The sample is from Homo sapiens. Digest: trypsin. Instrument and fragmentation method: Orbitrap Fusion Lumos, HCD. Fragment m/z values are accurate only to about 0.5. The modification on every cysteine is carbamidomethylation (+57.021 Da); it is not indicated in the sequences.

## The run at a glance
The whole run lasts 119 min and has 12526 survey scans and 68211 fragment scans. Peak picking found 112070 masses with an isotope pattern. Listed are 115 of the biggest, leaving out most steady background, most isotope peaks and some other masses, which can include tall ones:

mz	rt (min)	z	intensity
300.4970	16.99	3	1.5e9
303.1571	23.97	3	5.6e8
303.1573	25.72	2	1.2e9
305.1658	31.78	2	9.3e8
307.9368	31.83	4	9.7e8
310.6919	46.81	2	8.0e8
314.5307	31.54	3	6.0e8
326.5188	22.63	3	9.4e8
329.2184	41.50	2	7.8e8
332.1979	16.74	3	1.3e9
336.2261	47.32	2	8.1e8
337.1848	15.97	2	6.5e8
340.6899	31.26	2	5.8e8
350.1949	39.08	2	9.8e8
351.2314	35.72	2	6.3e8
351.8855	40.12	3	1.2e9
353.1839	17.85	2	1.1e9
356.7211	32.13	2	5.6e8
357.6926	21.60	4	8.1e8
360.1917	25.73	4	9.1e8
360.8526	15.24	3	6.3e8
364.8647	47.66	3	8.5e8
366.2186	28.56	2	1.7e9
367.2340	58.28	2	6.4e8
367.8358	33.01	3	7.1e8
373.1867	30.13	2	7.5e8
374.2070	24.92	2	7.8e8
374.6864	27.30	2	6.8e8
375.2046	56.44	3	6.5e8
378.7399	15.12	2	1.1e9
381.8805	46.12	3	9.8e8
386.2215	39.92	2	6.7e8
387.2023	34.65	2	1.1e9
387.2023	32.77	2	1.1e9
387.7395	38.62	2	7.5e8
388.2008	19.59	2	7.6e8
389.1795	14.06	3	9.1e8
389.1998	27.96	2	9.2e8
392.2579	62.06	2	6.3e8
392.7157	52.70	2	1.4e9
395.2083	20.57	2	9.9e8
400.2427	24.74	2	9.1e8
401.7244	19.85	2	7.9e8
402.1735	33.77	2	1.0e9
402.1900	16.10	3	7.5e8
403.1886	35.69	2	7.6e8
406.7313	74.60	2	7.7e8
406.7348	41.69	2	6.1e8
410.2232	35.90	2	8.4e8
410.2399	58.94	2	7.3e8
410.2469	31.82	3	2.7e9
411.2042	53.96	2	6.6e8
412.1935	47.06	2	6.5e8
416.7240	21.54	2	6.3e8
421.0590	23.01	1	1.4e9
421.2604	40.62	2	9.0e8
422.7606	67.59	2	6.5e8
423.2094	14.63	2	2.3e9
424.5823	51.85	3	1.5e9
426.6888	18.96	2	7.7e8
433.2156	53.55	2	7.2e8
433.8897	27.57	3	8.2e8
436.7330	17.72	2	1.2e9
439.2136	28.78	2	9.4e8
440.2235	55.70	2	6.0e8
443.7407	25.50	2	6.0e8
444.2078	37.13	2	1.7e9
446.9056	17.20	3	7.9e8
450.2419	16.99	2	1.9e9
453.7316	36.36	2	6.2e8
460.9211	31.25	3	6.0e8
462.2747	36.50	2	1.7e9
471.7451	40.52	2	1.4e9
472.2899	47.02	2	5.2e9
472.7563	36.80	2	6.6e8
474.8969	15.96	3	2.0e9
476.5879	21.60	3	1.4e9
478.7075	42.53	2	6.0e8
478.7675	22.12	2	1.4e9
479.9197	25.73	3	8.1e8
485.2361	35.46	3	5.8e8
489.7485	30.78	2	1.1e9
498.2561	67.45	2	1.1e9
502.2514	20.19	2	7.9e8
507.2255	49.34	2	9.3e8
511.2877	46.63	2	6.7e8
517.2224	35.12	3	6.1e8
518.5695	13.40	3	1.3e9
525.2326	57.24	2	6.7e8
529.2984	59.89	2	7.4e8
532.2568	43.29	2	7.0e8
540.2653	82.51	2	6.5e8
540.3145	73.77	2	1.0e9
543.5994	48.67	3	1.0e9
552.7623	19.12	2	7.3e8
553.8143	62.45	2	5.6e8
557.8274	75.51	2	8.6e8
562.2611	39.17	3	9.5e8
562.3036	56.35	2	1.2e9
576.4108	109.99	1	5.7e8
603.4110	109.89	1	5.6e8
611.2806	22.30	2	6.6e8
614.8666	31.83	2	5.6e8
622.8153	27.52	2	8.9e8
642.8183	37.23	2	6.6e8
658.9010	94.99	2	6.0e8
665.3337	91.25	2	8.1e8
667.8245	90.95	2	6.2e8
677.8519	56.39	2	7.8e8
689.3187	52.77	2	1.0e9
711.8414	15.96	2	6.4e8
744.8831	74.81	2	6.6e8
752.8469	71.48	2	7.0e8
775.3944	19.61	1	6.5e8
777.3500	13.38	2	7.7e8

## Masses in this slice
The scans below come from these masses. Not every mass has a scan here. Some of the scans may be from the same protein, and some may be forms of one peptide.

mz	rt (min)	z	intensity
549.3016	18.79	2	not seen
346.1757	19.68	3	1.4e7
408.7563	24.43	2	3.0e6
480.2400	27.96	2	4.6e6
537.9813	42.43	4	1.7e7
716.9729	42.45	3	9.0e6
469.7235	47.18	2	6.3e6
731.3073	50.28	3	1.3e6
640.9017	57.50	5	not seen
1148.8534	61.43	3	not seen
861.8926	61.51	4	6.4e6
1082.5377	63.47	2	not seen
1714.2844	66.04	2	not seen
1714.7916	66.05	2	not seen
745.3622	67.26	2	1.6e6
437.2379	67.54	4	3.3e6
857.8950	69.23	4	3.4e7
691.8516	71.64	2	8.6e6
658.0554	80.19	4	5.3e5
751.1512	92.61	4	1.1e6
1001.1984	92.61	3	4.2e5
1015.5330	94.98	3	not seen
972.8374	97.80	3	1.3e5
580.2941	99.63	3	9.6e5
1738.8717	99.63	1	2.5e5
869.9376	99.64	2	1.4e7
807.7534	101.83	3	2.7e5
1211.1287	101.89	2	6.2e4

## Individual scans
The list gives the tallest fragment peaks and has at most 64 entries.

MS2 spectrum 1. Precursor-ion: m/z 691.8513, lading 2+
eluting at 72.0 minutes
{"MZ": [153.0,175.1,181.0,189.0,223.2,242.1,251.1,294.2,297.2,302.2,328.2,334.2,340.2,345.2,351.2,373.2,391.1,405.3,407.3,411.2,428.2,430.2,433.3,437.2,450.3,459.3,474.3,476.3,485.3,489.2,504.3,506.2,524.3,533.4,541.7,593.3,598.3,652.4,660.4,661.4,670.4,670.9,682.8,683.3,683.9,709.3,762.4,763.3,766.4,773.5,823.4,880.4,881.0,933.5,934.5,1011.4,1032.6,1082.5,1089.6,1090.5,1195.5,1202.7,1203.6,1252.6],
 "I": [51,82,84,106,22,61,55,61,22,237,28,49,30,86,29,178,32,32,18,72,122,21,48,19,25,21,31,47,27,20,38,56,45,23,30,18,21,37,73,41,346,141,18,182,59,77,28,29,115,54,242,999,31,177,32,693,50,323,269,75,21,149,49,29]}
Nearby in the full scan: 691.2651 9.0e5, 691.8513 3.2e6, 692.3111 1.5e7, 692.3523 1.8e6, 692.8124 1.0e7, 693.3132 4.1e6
Leading candidate: (+43.01)-HIGVCISVANNR
Conf.: possible
Not ruled out: (+43.01)-HLGVCISVANNR (possible)
Assignments for the first candidate: a1+ = 153.0, y1+ = 175.1, b1+ = 181.0, b2+ = 294.2, b3-NH3+ = 334.2, b3+ = 351.2, b4-NH3+ = 433.3, b4+ = 450.3, y4+ = 474.3, y6+ = 660.4, y6+ isotope = 661.4, y7+ = 773.5, y8+ = 933.5, y8+ isotope = 934.5, y9+ = 1032.6, y10+ = 1089.6, y10+ isotope = 1090.5, y11+ = 1202.7, y11+ isotope = 1203.6

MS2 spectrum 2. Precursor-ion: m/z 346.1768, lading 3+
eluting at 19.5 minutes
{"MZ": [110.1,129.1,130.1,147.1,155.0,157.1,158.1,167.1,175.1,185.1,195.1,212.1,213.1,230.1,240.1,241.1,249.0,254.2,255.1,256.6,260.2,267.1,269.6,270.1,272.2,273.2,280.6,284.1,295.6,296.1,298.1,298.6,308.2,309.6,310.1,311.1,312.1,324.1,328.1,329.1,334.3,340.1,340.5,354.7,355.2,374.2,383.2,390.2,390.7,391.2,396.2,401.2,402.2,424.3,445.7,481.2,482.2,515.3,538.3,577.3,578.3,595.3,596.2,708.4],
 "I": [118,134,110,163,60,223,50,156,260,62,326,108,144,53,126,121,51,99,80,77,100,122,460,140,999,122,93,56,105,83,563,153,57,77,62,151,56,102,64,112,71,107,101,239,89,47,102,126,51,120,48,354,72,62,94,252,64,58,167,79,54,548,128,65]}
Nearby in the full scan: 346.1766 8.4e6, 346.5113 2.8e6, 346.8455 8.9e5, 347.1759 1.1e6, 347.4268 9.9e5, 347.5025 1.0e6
Leading candidate: QEALGHEPR
Conf.: confident
Not ruled out: n/a
Assignments: H immonium = 110.1, y1-H2O+ = 157.1, y1+ = 175.1, a2+ = 230.1, b2-H2O+ = 240.1, y2-H2O+ = 254.2, y4++ = 269.6, y2+ = 272.2, y5++ = 298.1, b3-H2O+ = 311.1, b3+ = 329.1, precursor-H2O+++ = 340.5, y6++ = 354.7, b7-H2O++ = 374.2, b7++ or y3-H2O+ = 383.2, y7++ = 390.2, y3+ = 401.2, y3+ isotope = 402.2, b4-H2O+ = 424.3, b5-H2O+ = 481.2, y4+ = 538.3, y5-H2O+ = 577.3, y5+ = 595.3, y5+ isotope = 596.2, y6+ = 708.4

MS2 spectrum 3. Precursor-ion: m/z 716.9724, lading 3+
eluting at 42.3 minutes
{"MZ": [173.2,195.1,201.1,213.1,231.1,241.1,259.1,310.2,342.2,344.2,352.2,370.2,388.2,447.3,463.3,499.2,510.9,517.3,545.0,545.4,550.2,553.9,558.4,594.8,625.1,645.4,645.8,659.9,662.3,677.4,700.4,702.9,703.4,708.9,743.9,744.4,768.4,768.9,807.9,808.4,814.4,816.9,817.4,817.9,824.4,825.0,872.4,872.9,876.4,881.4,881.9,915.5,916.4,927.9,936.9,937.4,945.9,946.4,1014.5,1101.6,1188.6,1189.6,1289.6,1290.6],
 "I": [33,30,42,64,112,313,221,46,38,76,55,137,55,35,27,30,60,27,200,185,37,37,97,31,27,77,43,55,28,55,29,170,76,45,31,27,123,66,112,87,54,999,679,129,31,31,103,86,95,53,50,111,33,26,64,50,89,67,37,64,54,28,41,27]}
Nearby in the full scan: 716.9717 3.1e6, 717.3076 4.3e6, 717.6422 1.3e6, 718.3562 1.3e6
Leading candidate: EEEEPMDTSSVTHTEHYK
Conf.: confident
Not ruled out: n/a
Assignments: a2+ = 231.1, b2-H2O+ = 241.1, b2+ = 259.1, y2+ = 310.2, b3-H2O+ = 370.2, b3+ = 388.2, y3+ = 447.3, b4-H2O+ = 499.2, b4+ = 517.3, y14+++ = 545.0, y10++ = 594.8, y11++ = 645.4, y5+ = 677.4, y12++ = 702.9, y13++ = 768.4, y14-H2O++ = 807.9, y6+ = 814.4, y14++ = 816.9, y15-H2O++ = 872.4, y15++ = 881.4, y7+ = 915.5, y7+ isotope = 916.4, y16++ = 945.9, y8+ = 1014.5, y9+ = 1101.6, y10+ = 1188.6, y10+ isotope = 1189.6, y11+ = 1289.6, y11+ isotope = 1290.6

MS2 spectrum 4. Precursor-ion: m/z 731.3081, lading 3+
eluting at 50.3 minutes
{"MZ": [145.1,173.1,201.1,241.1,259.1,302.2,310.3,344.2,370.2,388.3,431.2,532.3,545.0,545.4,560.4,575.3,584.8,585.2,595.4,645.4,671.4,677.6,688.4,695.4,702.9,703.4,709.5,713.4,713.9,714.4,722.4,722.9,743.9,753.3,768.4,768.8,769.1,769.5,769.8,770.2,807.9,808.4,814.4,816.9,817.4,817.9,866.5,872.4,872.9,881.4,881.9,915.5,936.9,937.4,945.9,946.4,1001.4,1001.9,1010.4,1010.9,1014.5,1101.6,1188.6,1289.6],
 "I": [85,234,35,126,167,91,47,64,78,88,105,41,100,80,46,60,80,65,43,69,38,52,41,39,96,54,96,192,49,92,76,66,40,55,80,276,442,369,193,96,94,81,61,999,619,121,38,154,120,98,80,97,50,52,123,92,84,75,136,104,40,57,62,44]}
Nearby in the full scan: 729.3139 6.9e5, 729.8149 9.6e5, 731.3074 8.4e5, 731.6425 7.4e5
Compared with scan 3, the neutral mass is about 43.01 Da heavier. Recurring here: scan 3's y11+, y11++, y12++, y13++, y14++, y14+++, y15++ and y16++. Shifted by that mass: scan 3's b2+ to 302.2, b3+ to 431.2, b4+ to 560.4.
Leading candidate: (+43.01)-EEEEPMDTSSVTHTEHYK
Conf.: probable
Not ruled out: n/a
Assignments: a1+ = 145.1, b1+ = 173.1, b2+ = 302.2, y2+ = 310.3, b3+ = 431.2, y14+++ = 545.0, b4+ = 560.4, y11++ = 645.4, y12++ = 702.9, y13++ = 768.8, y14-H2O++ = 807.9, y6+ = 814.4, y14++ = 816.9, y15-H2O++ = 872.4, y15++ = 881.4, y7+ = 915.5, y16-H2O++ = 936.9, y16++ = 945.9, y17-H2O++ = 1001.4, y17++ = 1010.4, y8+ = 1014.5, y9+ = 1101.6, y10+ = 1188.6, y11+ = 1289.6

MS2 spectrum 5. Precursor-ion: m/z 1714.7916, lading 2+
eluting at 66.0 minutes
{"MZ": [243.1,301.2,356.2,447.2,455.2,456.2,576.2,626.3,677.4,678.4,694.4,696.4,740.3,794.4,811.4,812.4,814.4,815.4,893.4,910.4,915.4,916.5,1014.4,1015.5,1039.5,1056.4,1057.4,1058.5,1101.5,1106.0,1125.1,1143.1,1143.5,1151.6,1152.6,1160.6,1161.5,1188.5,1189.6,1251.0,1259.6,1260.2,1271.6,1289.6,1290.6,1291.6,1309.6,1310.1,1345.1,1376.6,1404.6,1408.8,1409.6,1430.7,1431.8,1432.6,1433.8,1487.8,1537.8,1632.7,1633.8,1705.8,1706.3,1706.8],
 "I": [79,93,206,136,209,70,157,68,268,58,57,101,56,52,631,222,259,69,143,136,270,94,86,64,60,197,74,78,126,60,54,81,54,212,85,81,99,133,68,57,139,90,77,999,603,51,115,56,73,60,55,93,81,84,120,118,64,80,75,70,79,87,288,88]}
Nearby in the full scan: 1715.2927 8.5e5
Compared with scan 4, this peptide measures about 1236.67 Da heavier. The peaks in common include that scan's y6+, y7+, y8+, y9+, y10+ and y11+.
Leading candidate: (+43.01)-ANQVNGNAVQLKEEEEPMDTSSVTHTEHYK
Conf.: possible
Not ruled out: n/a
Assignments: y3+ = 447.2, y4+ = 576.2, y5+ = 677.4, y5+ isotope = 678.4, b8-H2O+ = 794.4, b8+ = 812.4, y6+ = 814.4, y6+ isotope = 815.4, b9-H2O+ = 893.4, y7+ = 915.4, y7+ isotope = 916.5, y8+ = 1014.4, y8+ isotope = 1015.5, b10+ = 1039.5, y9+ = 1101.5, b11+ = 1152.6, y10+ = 1188.5, y10+ isotope = 1189.6, y21++ = 1259.6, y11-H2O+ = 1271.6, y11+ = 1289.6, y11+ isotope = 1290.6, b25++ = 1376.6, y12+ = 1404.6, y14+ = 1632.7, y14+ isotope = 1633.8, precursor-H2O++ = 1705.8

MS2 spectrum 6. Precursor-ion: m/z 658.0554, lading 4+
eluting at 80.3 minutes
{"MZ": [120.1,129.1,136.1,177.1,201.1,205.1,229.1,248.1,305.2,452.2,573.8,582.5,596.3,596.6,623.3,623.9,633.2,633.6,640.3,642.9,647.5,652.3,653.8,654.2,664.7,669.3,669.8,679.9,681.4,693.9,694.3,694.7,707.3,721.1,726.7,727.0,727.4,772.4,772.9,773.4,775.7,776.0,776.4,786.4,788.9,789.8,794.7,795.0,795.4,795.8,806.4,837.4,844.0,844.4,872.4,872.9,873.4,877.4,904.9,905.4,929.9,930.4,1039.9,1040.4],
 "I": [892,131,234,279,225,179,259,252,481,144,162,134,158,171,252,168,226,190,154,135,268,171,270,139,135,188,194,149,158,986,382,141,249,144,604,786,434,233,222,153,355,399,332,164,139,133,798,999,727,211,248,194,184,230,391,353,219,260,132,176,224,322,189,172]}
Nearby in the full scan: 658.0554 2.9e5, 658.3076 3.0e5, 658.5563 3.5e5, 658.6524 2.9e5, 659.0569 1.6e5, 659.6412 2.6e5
Leading candidate: (+43.01)-GFGFVSYEKHEDANKAVEEMNGK
Conf.: likely
Not ruled out: n/a
Assignments: F immonium = 120.1, y1-H2O+ = 129.1, Y immonium = 136.1, b2+ = 248.1, b3+ = 305.2, b4+ = 452.2, y18+++ = 693.9, y6+ = 707.3, y19+++ = 727.0, y20+++ = 776.0, y14++ = 786.4, y21+++ = 795.0, y7+ = 806.4, y22+++ = 844.0, y8+ = 877.4, b8+ = 930.4, y18++ = 1039.9

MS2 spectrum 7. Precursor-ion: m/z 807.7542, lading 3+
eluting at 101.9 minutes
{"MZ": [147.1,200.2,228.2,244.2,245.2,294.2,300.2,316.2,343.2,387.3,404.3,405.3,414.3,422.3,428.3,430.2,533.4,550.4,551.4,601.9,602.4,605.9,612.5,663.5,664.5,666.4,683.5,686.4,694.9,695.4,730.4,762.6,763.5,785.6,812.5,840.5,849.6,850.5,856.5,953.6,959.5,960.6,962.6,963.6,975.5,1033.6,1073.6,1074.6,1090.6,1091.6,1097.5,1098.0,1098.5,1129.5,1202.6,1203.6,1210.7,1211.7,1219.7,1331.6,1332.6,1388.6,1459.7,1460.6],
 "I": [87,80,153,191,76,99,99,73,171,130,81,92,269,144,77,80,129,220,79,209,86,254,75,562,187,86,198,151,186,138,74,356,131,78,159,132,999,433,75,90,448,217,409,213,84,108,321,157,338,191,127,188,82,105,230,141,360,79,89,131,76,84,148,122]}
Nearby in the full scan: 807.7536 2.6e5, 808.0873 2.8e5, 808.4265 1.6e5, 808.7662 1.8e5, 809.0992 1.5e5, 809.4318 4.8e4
Leading candidate: (+43.01)-AIDALREFNEEGALSVLQQFK
Conf.: likely
Not ruled out: n/a
Assignments: y1+ = 147.1, a2+ = 200.2, b2+ = 228.2, y2+ = 294.2, b3+ = 343.2, y3-H2O+ = 404.3, y3-NH3+ = 405.3, b4+ = 414.3, y3+ = 422.3, y4-NH3+ = 533.4, y4+ = 550.4, y4+ isotope = 551.4, y5+ = 663.5, y5+ isotope = 664.5, b11++ or b6-NH3+ = 666.4, b6+ = 683.5, b12++ = 694.9, b13++ = 730.4, y6+ = 762.6, y6+ isotope = 763.5, b7+ = 812.5, y7+ = 849.6, y7+ isotope = 850.5, b8+ = 959.5, b8+ isotope = 960.6, y8+ = 962.6, y8+ isotope = 963.6, y9+ = 1033.6, b9+ = 1073.6, b9+ isotope = 1074.6, y10+ = 1090.6, y10+ isotope = 1091.6, y19++ = 1098.0, b10+ = 1202.6, b10+ isotope = 1203.6, y11+ = 1219.7, b11+ = 1331.6, b11+ isotope = 1332.6, b12+ = 1388.6, b13+ = 1459.7, b13+ isotope = 1460.6

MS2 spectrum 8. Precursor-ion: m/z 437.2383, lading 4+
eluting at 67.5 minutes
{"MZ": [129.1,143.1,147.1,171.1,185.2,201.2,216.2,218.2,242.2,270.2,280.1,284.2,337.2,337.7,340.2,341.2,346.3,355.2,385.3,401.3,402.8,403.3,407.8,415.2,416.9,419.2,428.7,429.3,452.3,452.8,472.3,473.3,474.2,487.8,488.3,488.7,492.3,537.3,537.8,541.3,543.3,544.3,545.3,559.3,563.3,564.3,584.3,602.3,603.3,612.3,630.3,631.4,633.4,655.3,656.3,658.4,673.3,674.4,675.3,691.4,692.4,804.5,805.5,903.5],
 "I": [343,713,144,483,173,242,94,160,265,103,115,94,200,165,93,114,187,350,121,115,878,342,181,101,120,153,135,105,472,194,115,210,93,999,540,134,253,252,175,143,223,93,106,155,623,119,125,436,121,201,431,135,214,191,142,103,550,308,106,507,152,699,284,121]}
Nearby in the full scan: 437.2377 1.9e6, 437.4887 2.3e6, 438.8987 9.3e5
Leading candidate: no confident match

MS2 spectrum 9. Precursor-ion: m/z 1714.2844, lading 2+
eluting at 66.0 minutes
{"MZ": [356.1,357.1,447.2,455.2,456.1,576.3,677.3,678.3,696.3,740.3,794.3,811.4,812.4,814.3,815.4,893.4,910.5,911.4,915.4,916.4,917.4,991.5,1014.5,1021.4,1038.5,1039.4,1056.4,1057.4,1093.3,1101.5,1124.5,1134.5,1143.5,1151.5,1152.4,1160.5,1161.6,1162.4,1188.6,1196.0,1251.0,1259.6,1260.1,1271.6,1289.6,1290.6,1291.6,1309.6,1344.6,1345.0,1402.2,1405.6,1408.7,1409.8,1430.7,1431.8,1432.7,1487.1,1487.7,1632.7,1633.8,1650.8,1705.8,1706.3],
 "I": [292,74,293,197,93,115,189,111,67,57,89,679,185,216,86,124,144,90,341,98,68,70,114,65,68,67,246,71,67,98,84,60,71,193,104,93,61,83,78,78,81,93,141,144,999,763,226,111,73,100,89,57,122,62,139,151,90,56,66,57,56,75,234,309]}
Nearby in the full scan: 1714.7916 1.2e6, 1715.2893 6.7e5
Against scan 3, the neutral mass is about 1278.66 Da heavier. Shared peaks include scan 3's y3+, y5+, y6+, y7+, y8+, y9+, y10+ and y11+.
Leading candidate: (+42.01)-ANQVNGNAVQLKEEEEPMDTSSVTHTEHYK
Conf.: confident
Not ruled out: n/a
Assignments: b3+ = 356.1, b3+ isotope = 357.1, y3+ = 447.2, b4+ = 455.2, y4+ = 576.3, y5+ = 677.3, b7+ = 740.3, b8-NH3+ = 794.3, b8+ = 811.4, b8+ isotope = 812.4, y6+ = 814.3, y6+ isotope = 815.4, b9-NH3+ = 893.4, b9+ = 910.5, b9+ isotope = 911.4, y7+ = 915.4, y7+ isotope = 916.4, y8+ = 1014.5, b10-NH3+ = 1021.4, b10+ = 1038.5, y9+ = 1101.5, b11-NH3+ = 1134.5, b11+ = 1151.5, b11+ isotope = 1152.4, y10+ = 1188.6, y20++ = 1196.0, y21++ = 1260.1, y11-H2O+ = 1271.6, y11+ = 1289.6, y11+ isotope = 1290.6, y22++ = 1309.6, y23++ = 1344.6, b13+ = 1408.7, b13+ isotope = 1409.8, y26++ = 1487.7, y14+ = 1632.7, y14+ isotope = 1633.8, precursor-NH3++ = 1706.3

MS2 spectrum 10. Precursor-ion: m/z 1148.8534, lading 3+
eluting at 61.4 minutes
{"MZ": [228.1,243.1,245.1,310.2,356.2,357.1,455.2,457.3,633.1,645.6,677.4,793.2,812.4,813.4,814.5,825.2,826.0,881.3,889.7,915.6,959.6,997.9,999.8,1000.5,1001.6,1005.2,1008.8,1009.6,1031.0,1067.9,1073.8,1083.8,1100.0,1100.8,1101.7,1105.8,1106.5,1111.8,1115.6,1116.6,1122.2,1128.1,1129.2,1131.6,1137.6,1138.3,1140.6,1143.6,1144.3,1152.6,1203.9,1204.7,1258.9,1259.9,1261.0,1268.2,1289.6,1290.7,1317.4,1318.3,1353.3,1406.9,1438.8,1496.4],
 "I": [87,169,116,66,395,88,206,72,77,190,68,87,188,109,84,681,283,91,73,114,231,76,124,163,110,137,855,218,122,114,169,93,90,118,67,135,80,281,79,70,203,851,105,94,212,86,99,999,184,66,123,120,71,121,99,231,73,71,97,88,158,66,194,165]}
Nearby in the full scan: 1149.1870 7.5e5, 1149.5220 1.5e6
Leading candidate: (+43.01)-ANQVNGNAVQLKEEEEPM(+15.99)DTSSVTHTEHYK
Conf.: unlikely
Not ruled out: n/a
Assignments: y2+ = 310.2, y11++ = 645.6, y5+ = 677.4, b8+ = 812.4, b8+ isotope = 813.4, y14++ = 825.2, y7+ = 915.6, b11+ = 1152.6, y20++ = 1203.9, y11+ = 1289.6, y11+ isotope = 1290.7, y22++ = 1317.4

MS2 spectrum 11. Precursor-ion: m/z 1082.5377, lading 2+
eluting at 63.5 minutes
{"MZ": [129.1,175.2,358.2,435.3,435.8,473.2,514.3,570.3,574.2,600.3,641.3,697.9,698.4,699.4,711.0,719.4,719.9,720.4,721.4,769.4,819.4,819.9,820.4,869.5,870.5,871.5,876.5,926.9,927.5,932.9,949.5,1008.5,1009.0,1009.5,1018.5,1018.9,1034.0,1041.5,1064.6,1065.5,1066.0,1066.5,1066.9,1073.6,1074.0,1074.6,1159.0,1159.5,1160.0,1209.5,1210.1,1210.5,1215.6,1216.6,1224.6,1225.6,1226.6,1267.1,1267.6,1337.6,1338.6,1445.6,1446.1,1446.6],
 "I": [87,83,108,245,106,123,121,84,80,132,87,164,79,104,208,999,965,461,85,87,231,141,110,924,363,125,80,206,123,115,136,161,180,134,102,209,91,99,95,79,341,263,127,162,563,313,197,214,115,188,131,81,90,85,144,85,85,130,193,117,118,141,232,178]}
Leading candidate: EAAQEAVKLCDSYEIRPGK
Conf.: probable
Not ruled out: n/a
Assignments: y1-H2O+ = 129.1, y5+ = 570.3, b6+ = 600.3, y6+ or b7+ = 699.4, y8+ = 949.5, y9+ = 1064.6, y9+ isotope = 1065.5, precursor-H2O++ = 1073.6, b11+ = 1215.6, b11+ isotope = 1216.6, y10+ = 1224.6, y10+ isotope = 1225.6, y11+ = 1337.6, y11+ isotope = 1338.6

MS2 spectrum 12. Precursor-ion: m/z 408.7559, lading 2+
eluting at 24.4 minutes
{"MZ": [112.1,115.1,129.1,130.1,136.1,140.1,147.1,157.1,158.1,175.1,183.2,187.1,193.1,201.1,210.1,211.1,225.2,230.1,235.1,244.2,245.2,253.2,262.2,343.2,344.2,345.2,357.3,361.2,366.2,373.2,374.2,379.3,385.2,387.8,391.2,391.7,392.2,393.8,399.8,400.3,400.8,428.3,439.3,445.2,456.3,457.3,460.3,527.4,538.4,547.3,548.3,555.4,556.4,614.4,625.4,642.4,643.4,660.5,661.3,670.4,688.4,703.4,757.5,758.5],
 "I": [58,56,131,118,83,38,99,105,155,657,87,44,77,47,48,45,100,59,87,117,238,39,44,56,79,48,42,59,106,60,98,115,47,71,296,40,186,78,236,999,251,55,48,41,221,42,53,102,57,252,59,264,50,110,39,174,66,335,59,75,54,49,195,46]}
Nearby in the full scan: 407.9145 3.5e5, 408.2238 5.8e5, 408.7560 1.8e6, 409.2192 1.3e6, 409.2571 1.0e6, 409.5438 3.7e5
Leading candidate: RLSVVSR
Conf.: confident
Not ruled out: n/a
Assignments: a1+ = 129.1, y1-H2O+ = 157.1, y1-NH3+ = 158.1, y1+ = 175.1, y2-H2O+ = 244.2, y2-NH3+ = 245.2, b2-NH3+ = 253.2, y2+ = 262.2, y3-H2O+ = 343.2, y3-NH3+ = 344.2, b3+ = 357.3, y3+ = 361.2, precursor-H2O++ = 399.8, b4-NH3+ = 439.3, b4+ = 456.3, b4+ isotope = 457.3, y4+ = 460.3, a5+ = 527.4, b5-NH3+ = 538.4, y5+ = 547.3, y5+ isotope = 548.3, b5+ = 555.4, b5+ isotope = 556.4, a6+ = 614.4, b6-NH3+ = 625.4, b6+ = 642.4, y6+ = 660.5, y6+ isotope = 661.3

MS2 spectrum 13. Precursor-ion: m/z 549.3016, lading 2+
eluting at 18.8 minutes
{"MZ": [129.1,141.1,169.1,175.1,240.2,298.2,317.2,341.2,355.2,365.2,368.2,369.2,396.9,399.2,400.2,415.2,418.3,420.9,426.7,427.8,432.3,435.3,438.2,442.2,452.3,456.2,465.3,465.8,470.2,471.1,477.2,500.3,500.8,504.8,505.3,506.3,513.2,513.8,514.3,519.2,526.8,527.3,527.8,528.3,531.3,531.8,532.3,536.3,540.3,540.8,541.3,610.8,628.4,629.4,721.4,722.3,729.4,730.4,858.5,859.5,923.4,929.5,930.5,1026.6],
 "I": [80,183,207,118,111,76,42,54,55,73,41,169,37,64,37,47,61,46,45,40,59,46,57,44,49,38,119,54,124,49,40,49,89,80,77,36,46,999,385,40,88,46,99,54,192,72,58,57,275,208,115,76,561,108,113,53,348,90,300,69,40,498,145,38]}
Leading candidate: APAETPVKER
Conf.: confident
Not ruled out: n/a
Assignments: a2+ = 141.1, b2+ = 169.1, y1+ = 175.1, b3+ = 240.2, a4+ = 341.2, y6++ = 365.2, b4+ = 369.2, y3-NH3+ = 415.2, y3+ = 432.3, a5+ = 442.2, b5-H2O+ = 452.3, y8++ = 465.3, b5+ = 470.2, b5+ isotope = 471.1, y9-H2O++ = 504.8, y4-H2O+ = 513.2, y9++ = 513.8, y4+ = 531.3, precursor-H2O++ = 540.3, y5+ = 628.4, y5+ isotope = 629.4, y6+ = 729.4, y6+ isotope = 730.4, y7+ = 858.5, y7+ isotope = 859.5, b9+ = 923.4, y8+ = 929.5, y8+ isotope = 930.5, y9+ = 1026.6

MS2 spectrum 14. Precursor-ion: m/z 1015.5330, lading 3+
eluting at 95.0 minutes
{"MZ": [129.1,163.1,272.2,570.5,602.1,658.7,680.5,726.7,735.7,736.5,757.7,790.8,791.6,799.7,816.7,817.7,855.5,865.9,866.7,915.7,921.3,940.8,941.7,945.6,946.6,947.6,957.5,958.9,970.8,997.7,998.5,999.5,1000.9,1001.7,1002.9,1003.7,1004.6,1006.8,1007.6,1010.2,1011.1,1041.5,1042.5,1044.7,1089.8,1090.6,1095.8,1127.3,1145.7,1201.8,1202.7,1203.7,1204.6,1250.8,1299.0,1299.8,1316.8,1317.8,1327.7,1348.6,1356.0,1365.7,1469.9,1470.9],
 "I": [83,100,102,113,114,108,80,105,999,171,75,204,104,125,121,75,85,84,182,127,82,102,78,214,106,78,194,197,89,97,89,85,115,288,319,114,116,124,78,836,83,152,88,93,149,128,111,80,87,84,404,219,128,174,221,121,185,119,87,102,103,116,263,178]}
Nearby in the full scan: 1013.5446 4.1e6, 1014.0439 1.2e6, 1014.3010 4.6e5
Leading candidate: not identified

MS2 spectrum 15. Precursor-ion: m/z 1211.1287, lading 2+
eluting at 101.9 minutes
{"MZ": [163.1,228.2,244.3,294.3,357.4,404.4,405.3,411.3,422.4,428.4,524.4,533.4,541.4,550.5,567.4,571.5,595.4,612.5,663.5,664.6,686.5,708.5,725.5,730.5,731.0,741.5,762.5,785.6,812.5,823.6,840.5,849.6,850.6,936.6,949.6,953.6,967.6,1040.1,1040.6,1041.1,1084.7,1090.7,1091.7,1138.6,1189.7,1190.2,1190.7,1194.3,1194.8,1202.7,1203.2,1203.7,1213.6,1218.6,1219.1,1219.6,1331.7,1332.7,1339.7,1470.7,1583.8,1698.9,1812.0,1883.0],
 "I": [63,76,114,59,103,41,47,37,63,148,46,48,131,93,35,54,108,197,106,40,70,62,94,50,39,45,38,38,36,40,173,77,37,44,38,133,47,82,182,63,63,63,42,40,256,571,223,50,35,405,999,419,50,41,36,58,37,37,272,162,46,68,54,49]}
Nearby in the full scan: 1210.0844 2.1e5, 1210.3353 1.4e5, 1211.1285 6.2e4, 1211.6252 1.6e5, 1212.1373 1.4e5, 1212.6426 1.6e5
Leading candidate: (+43.01)-AIDALREFNEEGALSVLQQFK
Conf.: probable
Not ruled out: n/a
Assignments: b2+ = 228.2, y2+ = 294.3, y3-H2O+ = 404.4, y3-NH3+ = 405.3, y3+ = 422.4, y4-NH3+ = 533.4, y4+ = 550.5, y5+ = 663.5, y5+ isotope = 664.6, b13++ = 730.5, y6+ = 762.5, b7+ = 812.5, y7+ = 849.6, y7+ isotope = 850.6, b17++ = 936.6, y18++ = 1040.1, y10+ = 1090.7, y10+ isotope = 1091.7, b11+ = 1331.7, b11+ isotope = 1332.7

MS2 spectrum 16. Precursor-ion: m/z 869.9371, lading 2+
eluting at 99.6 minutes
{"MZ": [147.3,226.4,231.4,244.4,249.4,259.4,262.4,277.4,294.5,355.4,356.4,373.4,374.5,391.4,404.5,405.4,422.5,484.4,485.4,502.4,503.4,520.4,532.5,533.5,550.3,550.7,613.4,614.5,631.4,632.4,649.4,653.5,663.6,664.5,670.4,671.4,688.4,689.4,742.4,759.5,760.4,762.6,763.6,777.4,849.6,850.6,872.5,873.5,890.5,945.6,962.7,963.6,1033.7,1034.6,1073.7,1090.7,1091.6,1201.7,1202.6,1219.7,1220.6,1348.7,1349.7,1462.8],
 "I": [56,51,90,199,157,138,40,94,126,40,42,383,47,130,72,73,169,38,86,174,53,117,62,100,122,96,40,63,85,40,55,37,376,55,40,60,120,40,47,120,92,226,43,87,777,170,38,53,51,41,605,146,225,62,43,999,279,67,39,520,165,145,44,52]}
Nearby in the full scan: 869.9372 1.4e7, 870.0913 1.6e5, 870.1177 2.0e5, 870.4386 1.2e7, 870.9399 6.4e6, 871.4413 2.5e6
Against scan 15, the neutral mass is about 682.38 Da lighter. The peaks in common include scan 15's y2+, y3+, y4+, y5+, y6+, y7+ and y10+. Shifted by that mass: that scan's b11+ to 649.4 (b5+ here).
Leading candidate: EFNEEGALSVLQQFK
Conf.: confident
Not ruled out: n/a
Assignments: y1+ = 147.3, a2+ = 249.4, b2-H2O+ = 259.4, b2+ or y2-NH3+ = 277.4, y2+ = 294.5, b3-H2O+ = 373.4, b3-H2O+ isotope = 374.5, b3+ = 391.4, y3-H2O+ = 404.5, y3-NH3+ = 405.4, y3+ = 422.5, b4-H2O+ = 502.4, b4+ = 520.4, y4-H2O+ = 532.5, y4-NH3+ = 533.5, y4+ = 550.3, b5-H2O+ = 631.4, b5+ = 649.4, y5+ = 663.6, y5+ isotope = 664.5, b6-H2O+ = 688.4, b7-H2O+ = 759.5, y6+ = 762.6, y6+ isotope = 763.6, b7+ = 777.4, y7+ = 849.6, y7+ isotope = 850.6, b8-H2O+ = 872.5, b8-NH3+ = 873.5, b8+ = 890.5, y8-NH3+ = 945.6, y8+ = 962.7, y8+ isotope = 963.6, y9+ = 1033.7, y9+ isotope = 1034.6, y10-NH3+ = 1073.7, y10+ = 1090.7, y10+ isotope = 1091.6, y11-H2O+ = 1201.7, y11-H2O+ isotope = 1202.6, y11+ = 1219.7, y11+ isotope = 1220.6, y12+ = 1348.7, y12+ isotope = 1349.7, y13+ = 1462.8

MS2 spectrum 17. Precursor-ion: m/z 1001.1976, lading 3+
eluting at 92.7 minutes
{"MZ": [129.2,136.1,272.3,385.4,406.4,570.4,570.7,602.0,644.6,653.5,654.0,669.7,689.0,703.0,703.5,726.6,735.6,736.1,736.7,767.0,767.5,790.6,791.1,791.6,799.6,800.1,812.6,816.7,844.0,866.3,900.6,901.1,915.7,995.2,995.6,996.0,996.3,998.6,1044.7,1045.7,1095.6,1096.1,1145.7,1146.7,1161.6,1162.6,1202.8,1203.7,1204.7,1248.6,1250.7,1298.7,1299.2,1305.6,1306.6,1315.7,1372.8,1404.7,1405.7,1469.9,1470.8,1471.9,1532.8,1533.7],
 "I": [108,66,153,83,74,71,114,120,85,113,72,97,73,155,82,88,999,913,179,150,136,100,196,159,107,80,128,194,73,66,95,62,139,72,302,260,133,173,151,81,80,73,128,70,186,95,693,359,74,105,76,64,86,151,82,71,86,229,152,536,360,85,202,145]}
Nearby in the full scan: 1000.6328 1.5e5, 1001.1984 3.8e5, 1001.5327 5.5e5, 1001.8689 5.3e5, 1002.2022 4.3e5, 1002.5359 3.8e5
Leading candidate: KYGGPPPDSVYSGVQPGIGTEVFVGKIPR
Conf.: confident
Not ruled out: n/a
Assignments: Y immonium = 136.1, y2+ = 272.3, y3+ = 385.4, b4+ = 406.4, y5+ = 570.4, y11++ = 602.0, b13++ = 653.5, b14++ = 703.0, y14-H2O++ = 726.6, y14++ = 735.6, b15++ = 767.0, y15-H2O++ = 790.6, y15++ or y7-NH3+ = 799.6, b8+ = 812.6, y7+ = 816.7, b17++ = 844.0, y25+++ = 866.3, b18++ = 900.6, y8+ = 915.7, precursor-H2O+++ = 995.6, b10+ = 998.6, y9+ = 1044.7, y9+ isotope = 1045.7, y21++ = 1095.6, y10+ = 1145.7, y10+ isotope = 1146.7, b11+ = 1161.6, b11+ isotope = 1162.6, y11+ = 1202.8, y11+ isotope = 1203.7, b12+ = 1248.6, y24++ = 1250.7, y25++ = 1299.2, b13+ = 1305.6, b13+ isotope = 1306.6, y12+ = 1315.7, y13+ = 1372.8, b14+ = 1404.7, b14+ isotope = 1405.7, y14+ = 1469.9, y14+ isotope = 1470.8, b15+ = 1532.8, b15+ isotope = 1533.7

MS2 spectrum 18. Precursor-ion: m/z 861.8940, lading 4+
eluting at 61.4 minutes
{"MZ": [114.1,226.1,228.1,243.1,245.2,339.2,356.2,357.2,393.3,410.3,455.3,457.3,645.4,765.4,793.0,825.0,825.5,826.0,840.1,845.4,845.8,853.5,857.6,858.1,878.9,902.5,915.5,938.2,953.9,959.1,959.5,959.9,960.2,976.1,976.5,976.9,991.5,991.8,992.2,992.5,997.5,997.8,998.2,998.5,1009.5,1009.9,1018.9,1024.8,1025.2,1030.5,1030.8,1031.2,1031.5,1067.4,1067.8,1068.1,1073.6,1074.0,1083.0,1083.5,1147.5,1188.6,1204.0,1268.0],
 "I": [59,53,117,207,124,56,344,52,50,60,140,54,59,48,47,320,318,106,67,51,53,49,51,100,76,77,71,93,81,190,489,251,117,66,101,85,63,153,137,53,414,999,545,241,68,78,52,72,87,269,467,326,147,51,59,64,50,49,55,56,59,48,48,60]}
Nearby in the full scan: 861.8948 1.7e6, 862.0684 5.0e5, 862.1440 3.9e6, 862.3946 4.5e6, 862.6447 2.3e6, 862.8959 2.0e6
Relative to scan 4, this peptide measures about 1252.64 Da heavier. The peaks in common include that scan's y7+, y10+ and y11++.
Leading candidate: (+43.01)-ANQVNGNAVQLKEEEEPM(+15.99)DTSSVTHTEHYK
Conf.: possible
Not ruled out: n/a
Assignments: y11++ = 645.4, y14++ = 825.0, y7+ = 915.5, y16++ = 953.9, y25+++ = 959.5, y26+++ or y8-NH3+ = 997.5, y17-H2O++ = 1009.5, y27+++ = 1030.5, y18-H2O++ = 1074.0, y18++ = 1083.0, y10+ = 1188.6

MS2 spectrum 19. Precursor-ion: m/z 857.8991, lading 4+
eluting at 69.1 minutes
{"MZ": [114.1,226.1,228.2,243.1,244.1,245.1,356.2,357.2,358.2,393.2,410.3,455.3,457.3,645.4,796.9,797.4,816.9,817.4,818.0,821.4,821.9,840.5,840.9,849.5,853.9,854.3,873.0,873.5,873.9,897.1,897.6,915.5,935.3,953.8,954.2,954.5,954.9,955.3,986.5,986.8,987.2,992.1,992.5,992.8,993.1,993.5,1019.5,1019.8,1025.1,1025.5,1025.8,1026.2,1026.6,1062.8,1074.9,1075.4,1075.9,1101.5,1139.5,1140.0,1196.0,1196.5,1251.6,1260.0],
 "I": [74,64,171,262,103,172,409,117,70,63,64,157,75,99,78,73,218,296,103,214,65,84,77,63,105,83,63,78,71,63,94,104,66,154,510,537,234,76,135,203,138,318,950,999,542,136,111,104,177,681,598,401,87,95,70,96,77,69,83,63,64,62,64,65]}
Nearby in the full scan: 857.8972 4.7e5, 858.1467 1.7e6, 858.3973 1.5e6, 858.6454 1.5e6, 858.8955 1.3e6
Leading candidate: not identified

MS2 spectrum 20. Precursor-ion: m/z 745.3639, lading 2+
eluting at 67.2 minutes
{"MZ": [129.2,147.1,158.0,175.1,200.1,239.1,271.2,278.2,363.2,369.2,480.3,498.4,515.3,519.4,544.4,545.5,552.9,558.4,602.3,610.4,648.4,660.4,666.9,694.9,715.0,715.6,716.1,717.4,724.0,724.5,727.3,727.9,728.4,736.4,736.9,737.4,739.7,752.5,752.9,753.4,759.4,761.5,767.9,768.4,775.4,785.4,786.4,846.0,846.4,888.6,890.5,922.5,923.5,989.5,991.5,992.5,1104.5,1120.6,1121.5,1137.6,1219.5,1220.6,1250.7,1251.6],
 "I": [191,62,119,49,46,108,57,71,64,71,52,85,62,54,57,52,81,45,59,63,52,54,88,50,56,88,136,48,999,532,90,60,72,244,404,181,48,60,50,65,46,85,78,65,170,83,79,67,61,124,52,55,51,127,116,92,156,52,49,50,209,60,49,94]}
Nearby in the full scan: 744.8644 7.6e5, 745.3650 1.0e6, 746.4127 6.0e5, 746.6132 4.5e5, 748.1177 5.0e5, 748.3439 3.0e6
Leading candidate: (+43.01)-NLDDTIDDEKLR
Conf.: likely
Not ruled out: n/a
Assignments: b1+ = 158.0, y1+ = 175.1, b3-NH3+ = 369.2, y9++ = 552.9, b5+ = 602.3, y10++ = 610.4, y5+ = 660.4, y11++ = 666.9, precursor-H2O++ = 736.4, y6+ = 775.4, y7+ = 888.6, y8+ = 989.5, y9+ = 1104.5, y10+ = 1219.5, y10+ isotope = 1220.6

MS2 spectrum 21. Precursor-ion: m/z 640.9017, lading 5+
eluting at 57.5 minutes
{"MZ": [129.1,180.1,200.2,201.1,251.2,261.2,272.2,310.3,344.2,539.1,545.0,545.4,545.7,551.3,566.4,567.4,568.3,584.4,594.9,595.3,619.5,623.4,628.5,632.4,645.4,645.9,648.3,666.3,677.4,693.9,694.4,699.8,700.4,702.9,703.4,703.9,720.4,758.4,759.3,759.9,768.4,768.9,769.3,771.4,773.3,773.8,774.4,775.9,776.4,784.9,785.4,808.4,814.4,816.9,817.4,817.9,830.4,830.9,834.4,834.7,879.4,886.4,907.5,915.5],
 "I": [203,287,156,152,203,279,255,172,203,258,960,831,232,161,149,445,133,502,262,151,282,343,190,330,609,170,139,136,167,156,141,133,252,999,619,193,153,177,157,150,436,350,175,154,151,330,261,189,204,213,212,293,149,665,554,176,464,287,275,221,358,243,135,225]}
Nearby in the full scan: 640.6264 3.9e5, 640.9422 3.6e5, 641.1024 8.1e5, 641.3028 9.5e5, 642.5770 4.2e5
Compared with scan 3, this peptide measures about 1051.58 Da heavier. Recurring here: that scan's y6+, y7+, y10++, y11++, y12++, y13++, y14++ and y14+++.
Leading candidate: QVNGNAVQLKEEEEPMDTSSVTHTEHYK
Conf.: probable
Not ruled out: n/a
Assignments: y1-H2O+ = 129.1, a2+ or b4++ = 200.2, y2+ = 310.3, y14+++ = 545.0, y9++ = 551.3, b6+ = 584.4, y10++ = 594.9, y11++ = 645.4, b7-NH3+ = 666.3, y5+ = 677.4, y12++ = 702.9, b13++ = 720.4, y13++ = 768.4, b14++ = 784.9, y6+ = 814.4, y14++ = 816.9, b9-NH3+ = 907.5, y7+ = 915.5

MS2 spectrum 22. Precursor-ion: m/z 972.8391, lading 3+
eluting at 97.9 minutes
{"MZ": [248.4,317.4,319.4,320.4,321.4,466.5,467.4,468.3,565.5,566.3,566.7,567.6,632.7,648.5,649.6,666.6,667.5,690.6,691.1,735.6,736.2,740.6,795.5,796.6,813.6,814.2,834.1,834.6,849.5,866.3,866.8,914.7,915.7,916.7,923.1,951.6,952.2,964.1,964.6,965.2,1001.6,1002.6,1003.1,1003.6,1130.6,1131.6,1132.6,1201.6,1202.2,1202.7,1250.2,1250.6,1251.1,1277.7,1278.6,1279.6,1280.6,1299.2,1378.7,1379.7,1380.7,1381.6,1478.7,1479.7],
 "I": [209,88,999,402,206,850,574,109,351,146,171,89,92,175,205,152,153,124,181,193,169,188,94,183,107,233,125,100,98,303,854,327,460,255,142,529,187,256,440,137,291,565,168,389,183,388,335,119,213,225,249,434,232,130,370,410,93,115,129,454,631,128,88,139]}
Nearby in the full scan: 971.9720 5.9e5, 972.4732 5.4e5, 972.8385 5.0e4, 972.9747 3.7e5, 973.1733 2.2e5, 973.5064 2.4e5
Leading candidate: (+43.01)-YGGPPPDSVYSGVQPGIGTEVFVGKIPR
Conf.: unlikely
Not ruled out: n/a
Assignments: y14++ = 735.6, b8+ = 814.2, y24+++ = 834.1, y25+++ = 866.3, y8+ = 915.7, y8+ isotope = 916.7, b20++ = 1001.6, y19++ = 1002.6, y23++ = 1201.6, y11+ or b24++ = 1202.7, y24++ = 1250.6

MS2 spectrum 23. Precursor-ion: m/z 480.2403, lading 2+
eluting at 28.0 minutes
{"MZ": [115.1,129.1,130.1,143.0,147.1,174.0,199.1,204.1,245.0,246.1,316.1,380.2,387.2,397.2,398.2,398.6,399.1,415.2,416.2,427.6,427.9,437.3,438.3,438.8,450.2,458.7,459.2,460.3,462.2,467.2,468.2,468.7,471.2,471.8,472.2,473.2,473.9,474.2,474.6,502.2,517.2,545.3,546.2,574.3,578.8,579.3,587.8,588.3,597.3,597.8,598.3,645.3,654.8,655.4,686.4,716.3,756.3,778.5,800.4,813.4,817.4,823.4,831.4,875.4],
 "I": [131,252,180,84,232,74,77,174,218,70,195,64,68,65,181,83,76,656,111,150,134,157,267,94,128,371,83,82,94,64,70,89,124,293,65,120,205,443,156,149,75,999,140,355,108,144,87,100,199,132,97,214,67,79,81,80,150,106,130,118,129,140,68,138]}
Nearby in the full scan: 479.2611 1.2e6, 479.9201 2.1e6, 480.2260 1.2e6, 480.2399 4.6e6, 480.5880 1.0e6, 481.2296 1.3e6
Leading candidate: (+43.01)-VMRDPNGK
Conf.: probable
Not ruled out: n/a
Assignments: a1+ = 115.1, y1-H2O+ = 129.1, b1+ = 143.0, y1+ = 147.1, y2+ = 204.1, y4-H2O+ = 397.2, y4+ = 415.2, y4+ isotope = 416.2, precursor-H2O++ = 471.2, a4+ = 517.2, b4+ = 545.3, b4+ isotope = 546.2, y6+ = 686.4, b6+ = 756.3, y7-NH3+ = 800.4, b7+ = 813.4, y7+ = 817.4

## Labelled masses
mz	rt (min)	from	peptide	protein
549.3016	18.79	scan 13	APAETPVKER	RBM45
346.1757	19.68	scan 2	QEALGHEPR	RBM45
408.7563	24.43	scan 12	RLSVVSR	RBM45
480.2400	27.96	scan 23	(+43.01)-VMRDPNGK	PABPC4
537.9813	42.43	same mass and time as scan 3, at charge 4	EEEEPMDTSSVTHTEHYK	HNRNPR
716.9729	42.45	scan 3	EEEEPMDTSSVTHTEHYK	HNRNPR
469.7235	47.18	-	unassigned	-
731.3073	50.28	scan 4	(+43.01)-EEEEPMDTSSVTHTEHYK	HNRNPR
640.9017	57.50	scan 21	QVNGNAVQLKEEEEPMDTSSVTHTEHYK	HNRNPR
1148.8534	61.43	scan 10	(+43.01)-ANQVNGNAVQLKEEEEPM(+15.99)DTSSVTHTEHYK (only a guess)	HNRNPR, if the peptide is right
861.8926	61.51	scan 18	(+43.01)-ANQVNGNAVQLKEEEEPM(+15.99)DTSSVTHTEHYK (uncertain)	HNRNPR, if the peptide is right
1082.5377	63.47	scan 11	EAAQEAVKLCDSYEIRPGK	HNRNPR
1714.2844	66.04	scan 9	(+42.01)-ANQVNGNAVQLKEEEEPMDTSSVTHTEHYK	HNRNPR
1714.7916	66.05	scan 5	(+43.01)-ANQVNGNAVQLKEEEEPMDTSSVTHTEHYK (uncertain)	HNRNPR, if the peptide is right
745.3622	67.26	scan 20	(+43.01)-NLDDTIDDEKLR (uncertain)	PABPC4 (or a close relative), if the peptide is right
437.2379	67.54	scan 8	unassigned	-
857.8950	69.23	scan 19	unassigned	-
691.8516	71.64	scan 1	(+43.01)-HIGVCISVANNR (I or L uncertain)	HNRNPR (or a close relative)
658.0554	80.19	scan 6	(+43.01)-GFGFVSYEKHEDANKAVEEMNGK (uncertain)	PABPC4, if the peptide is right
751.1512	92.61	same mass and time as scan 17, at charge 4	KYGGPPPDSVYSGVQPGIGTEVFVGKIPR	HNRNPR
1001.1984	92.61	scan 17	KYGGPPPDSVYSGVQPGIGTEVFVGKIPR	HNRNPR
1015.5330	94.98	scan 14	unassigned	-
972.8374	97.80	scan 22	(+43.01)-YGGPPPDSVYSGVQPGIGTEVFVGKIPR (only a guess)	HNRNPR, if the peptide is right
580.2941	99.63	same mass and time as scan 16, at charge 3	EFNEEGALSVLQQFK	HNRNPR
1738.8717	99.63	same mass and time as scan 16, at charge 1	EFNEEGALSVLQQFK	HNRNPR
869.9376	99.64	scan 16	EFNEEGALSVLQQFK	HNRNPR
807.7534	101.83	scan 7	(+43.01)-AIDALREFNEEGALSVLQQFK (uncertain)	HNRNPR, if the peptide is right
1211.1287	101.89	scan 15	(+43.01)-AIDALREFNEEGALSVLQQFK	HNRNPR

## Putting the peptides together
- Scans 1, 3, 4, 9, 11, 15, 16, 17 and 21: 8 peptides of Heterogeneous nuclear ribonucleoprotein R (HNRNPR, O43390). These scans cover residues 2-31, 64-84, 146-174 and 217-247 of its 633 residues. 1 of the peptides could also come from a close relative. Scans 5, 7, 10, 18 and 22 may belong here too.
- Scans 2, 12 and 13: 3 peptides of RNA-binding protein 45 (RBM45, Q8IUH3). These scans cover residues 210-218, 249-255 and 384-393 of its 476 residues.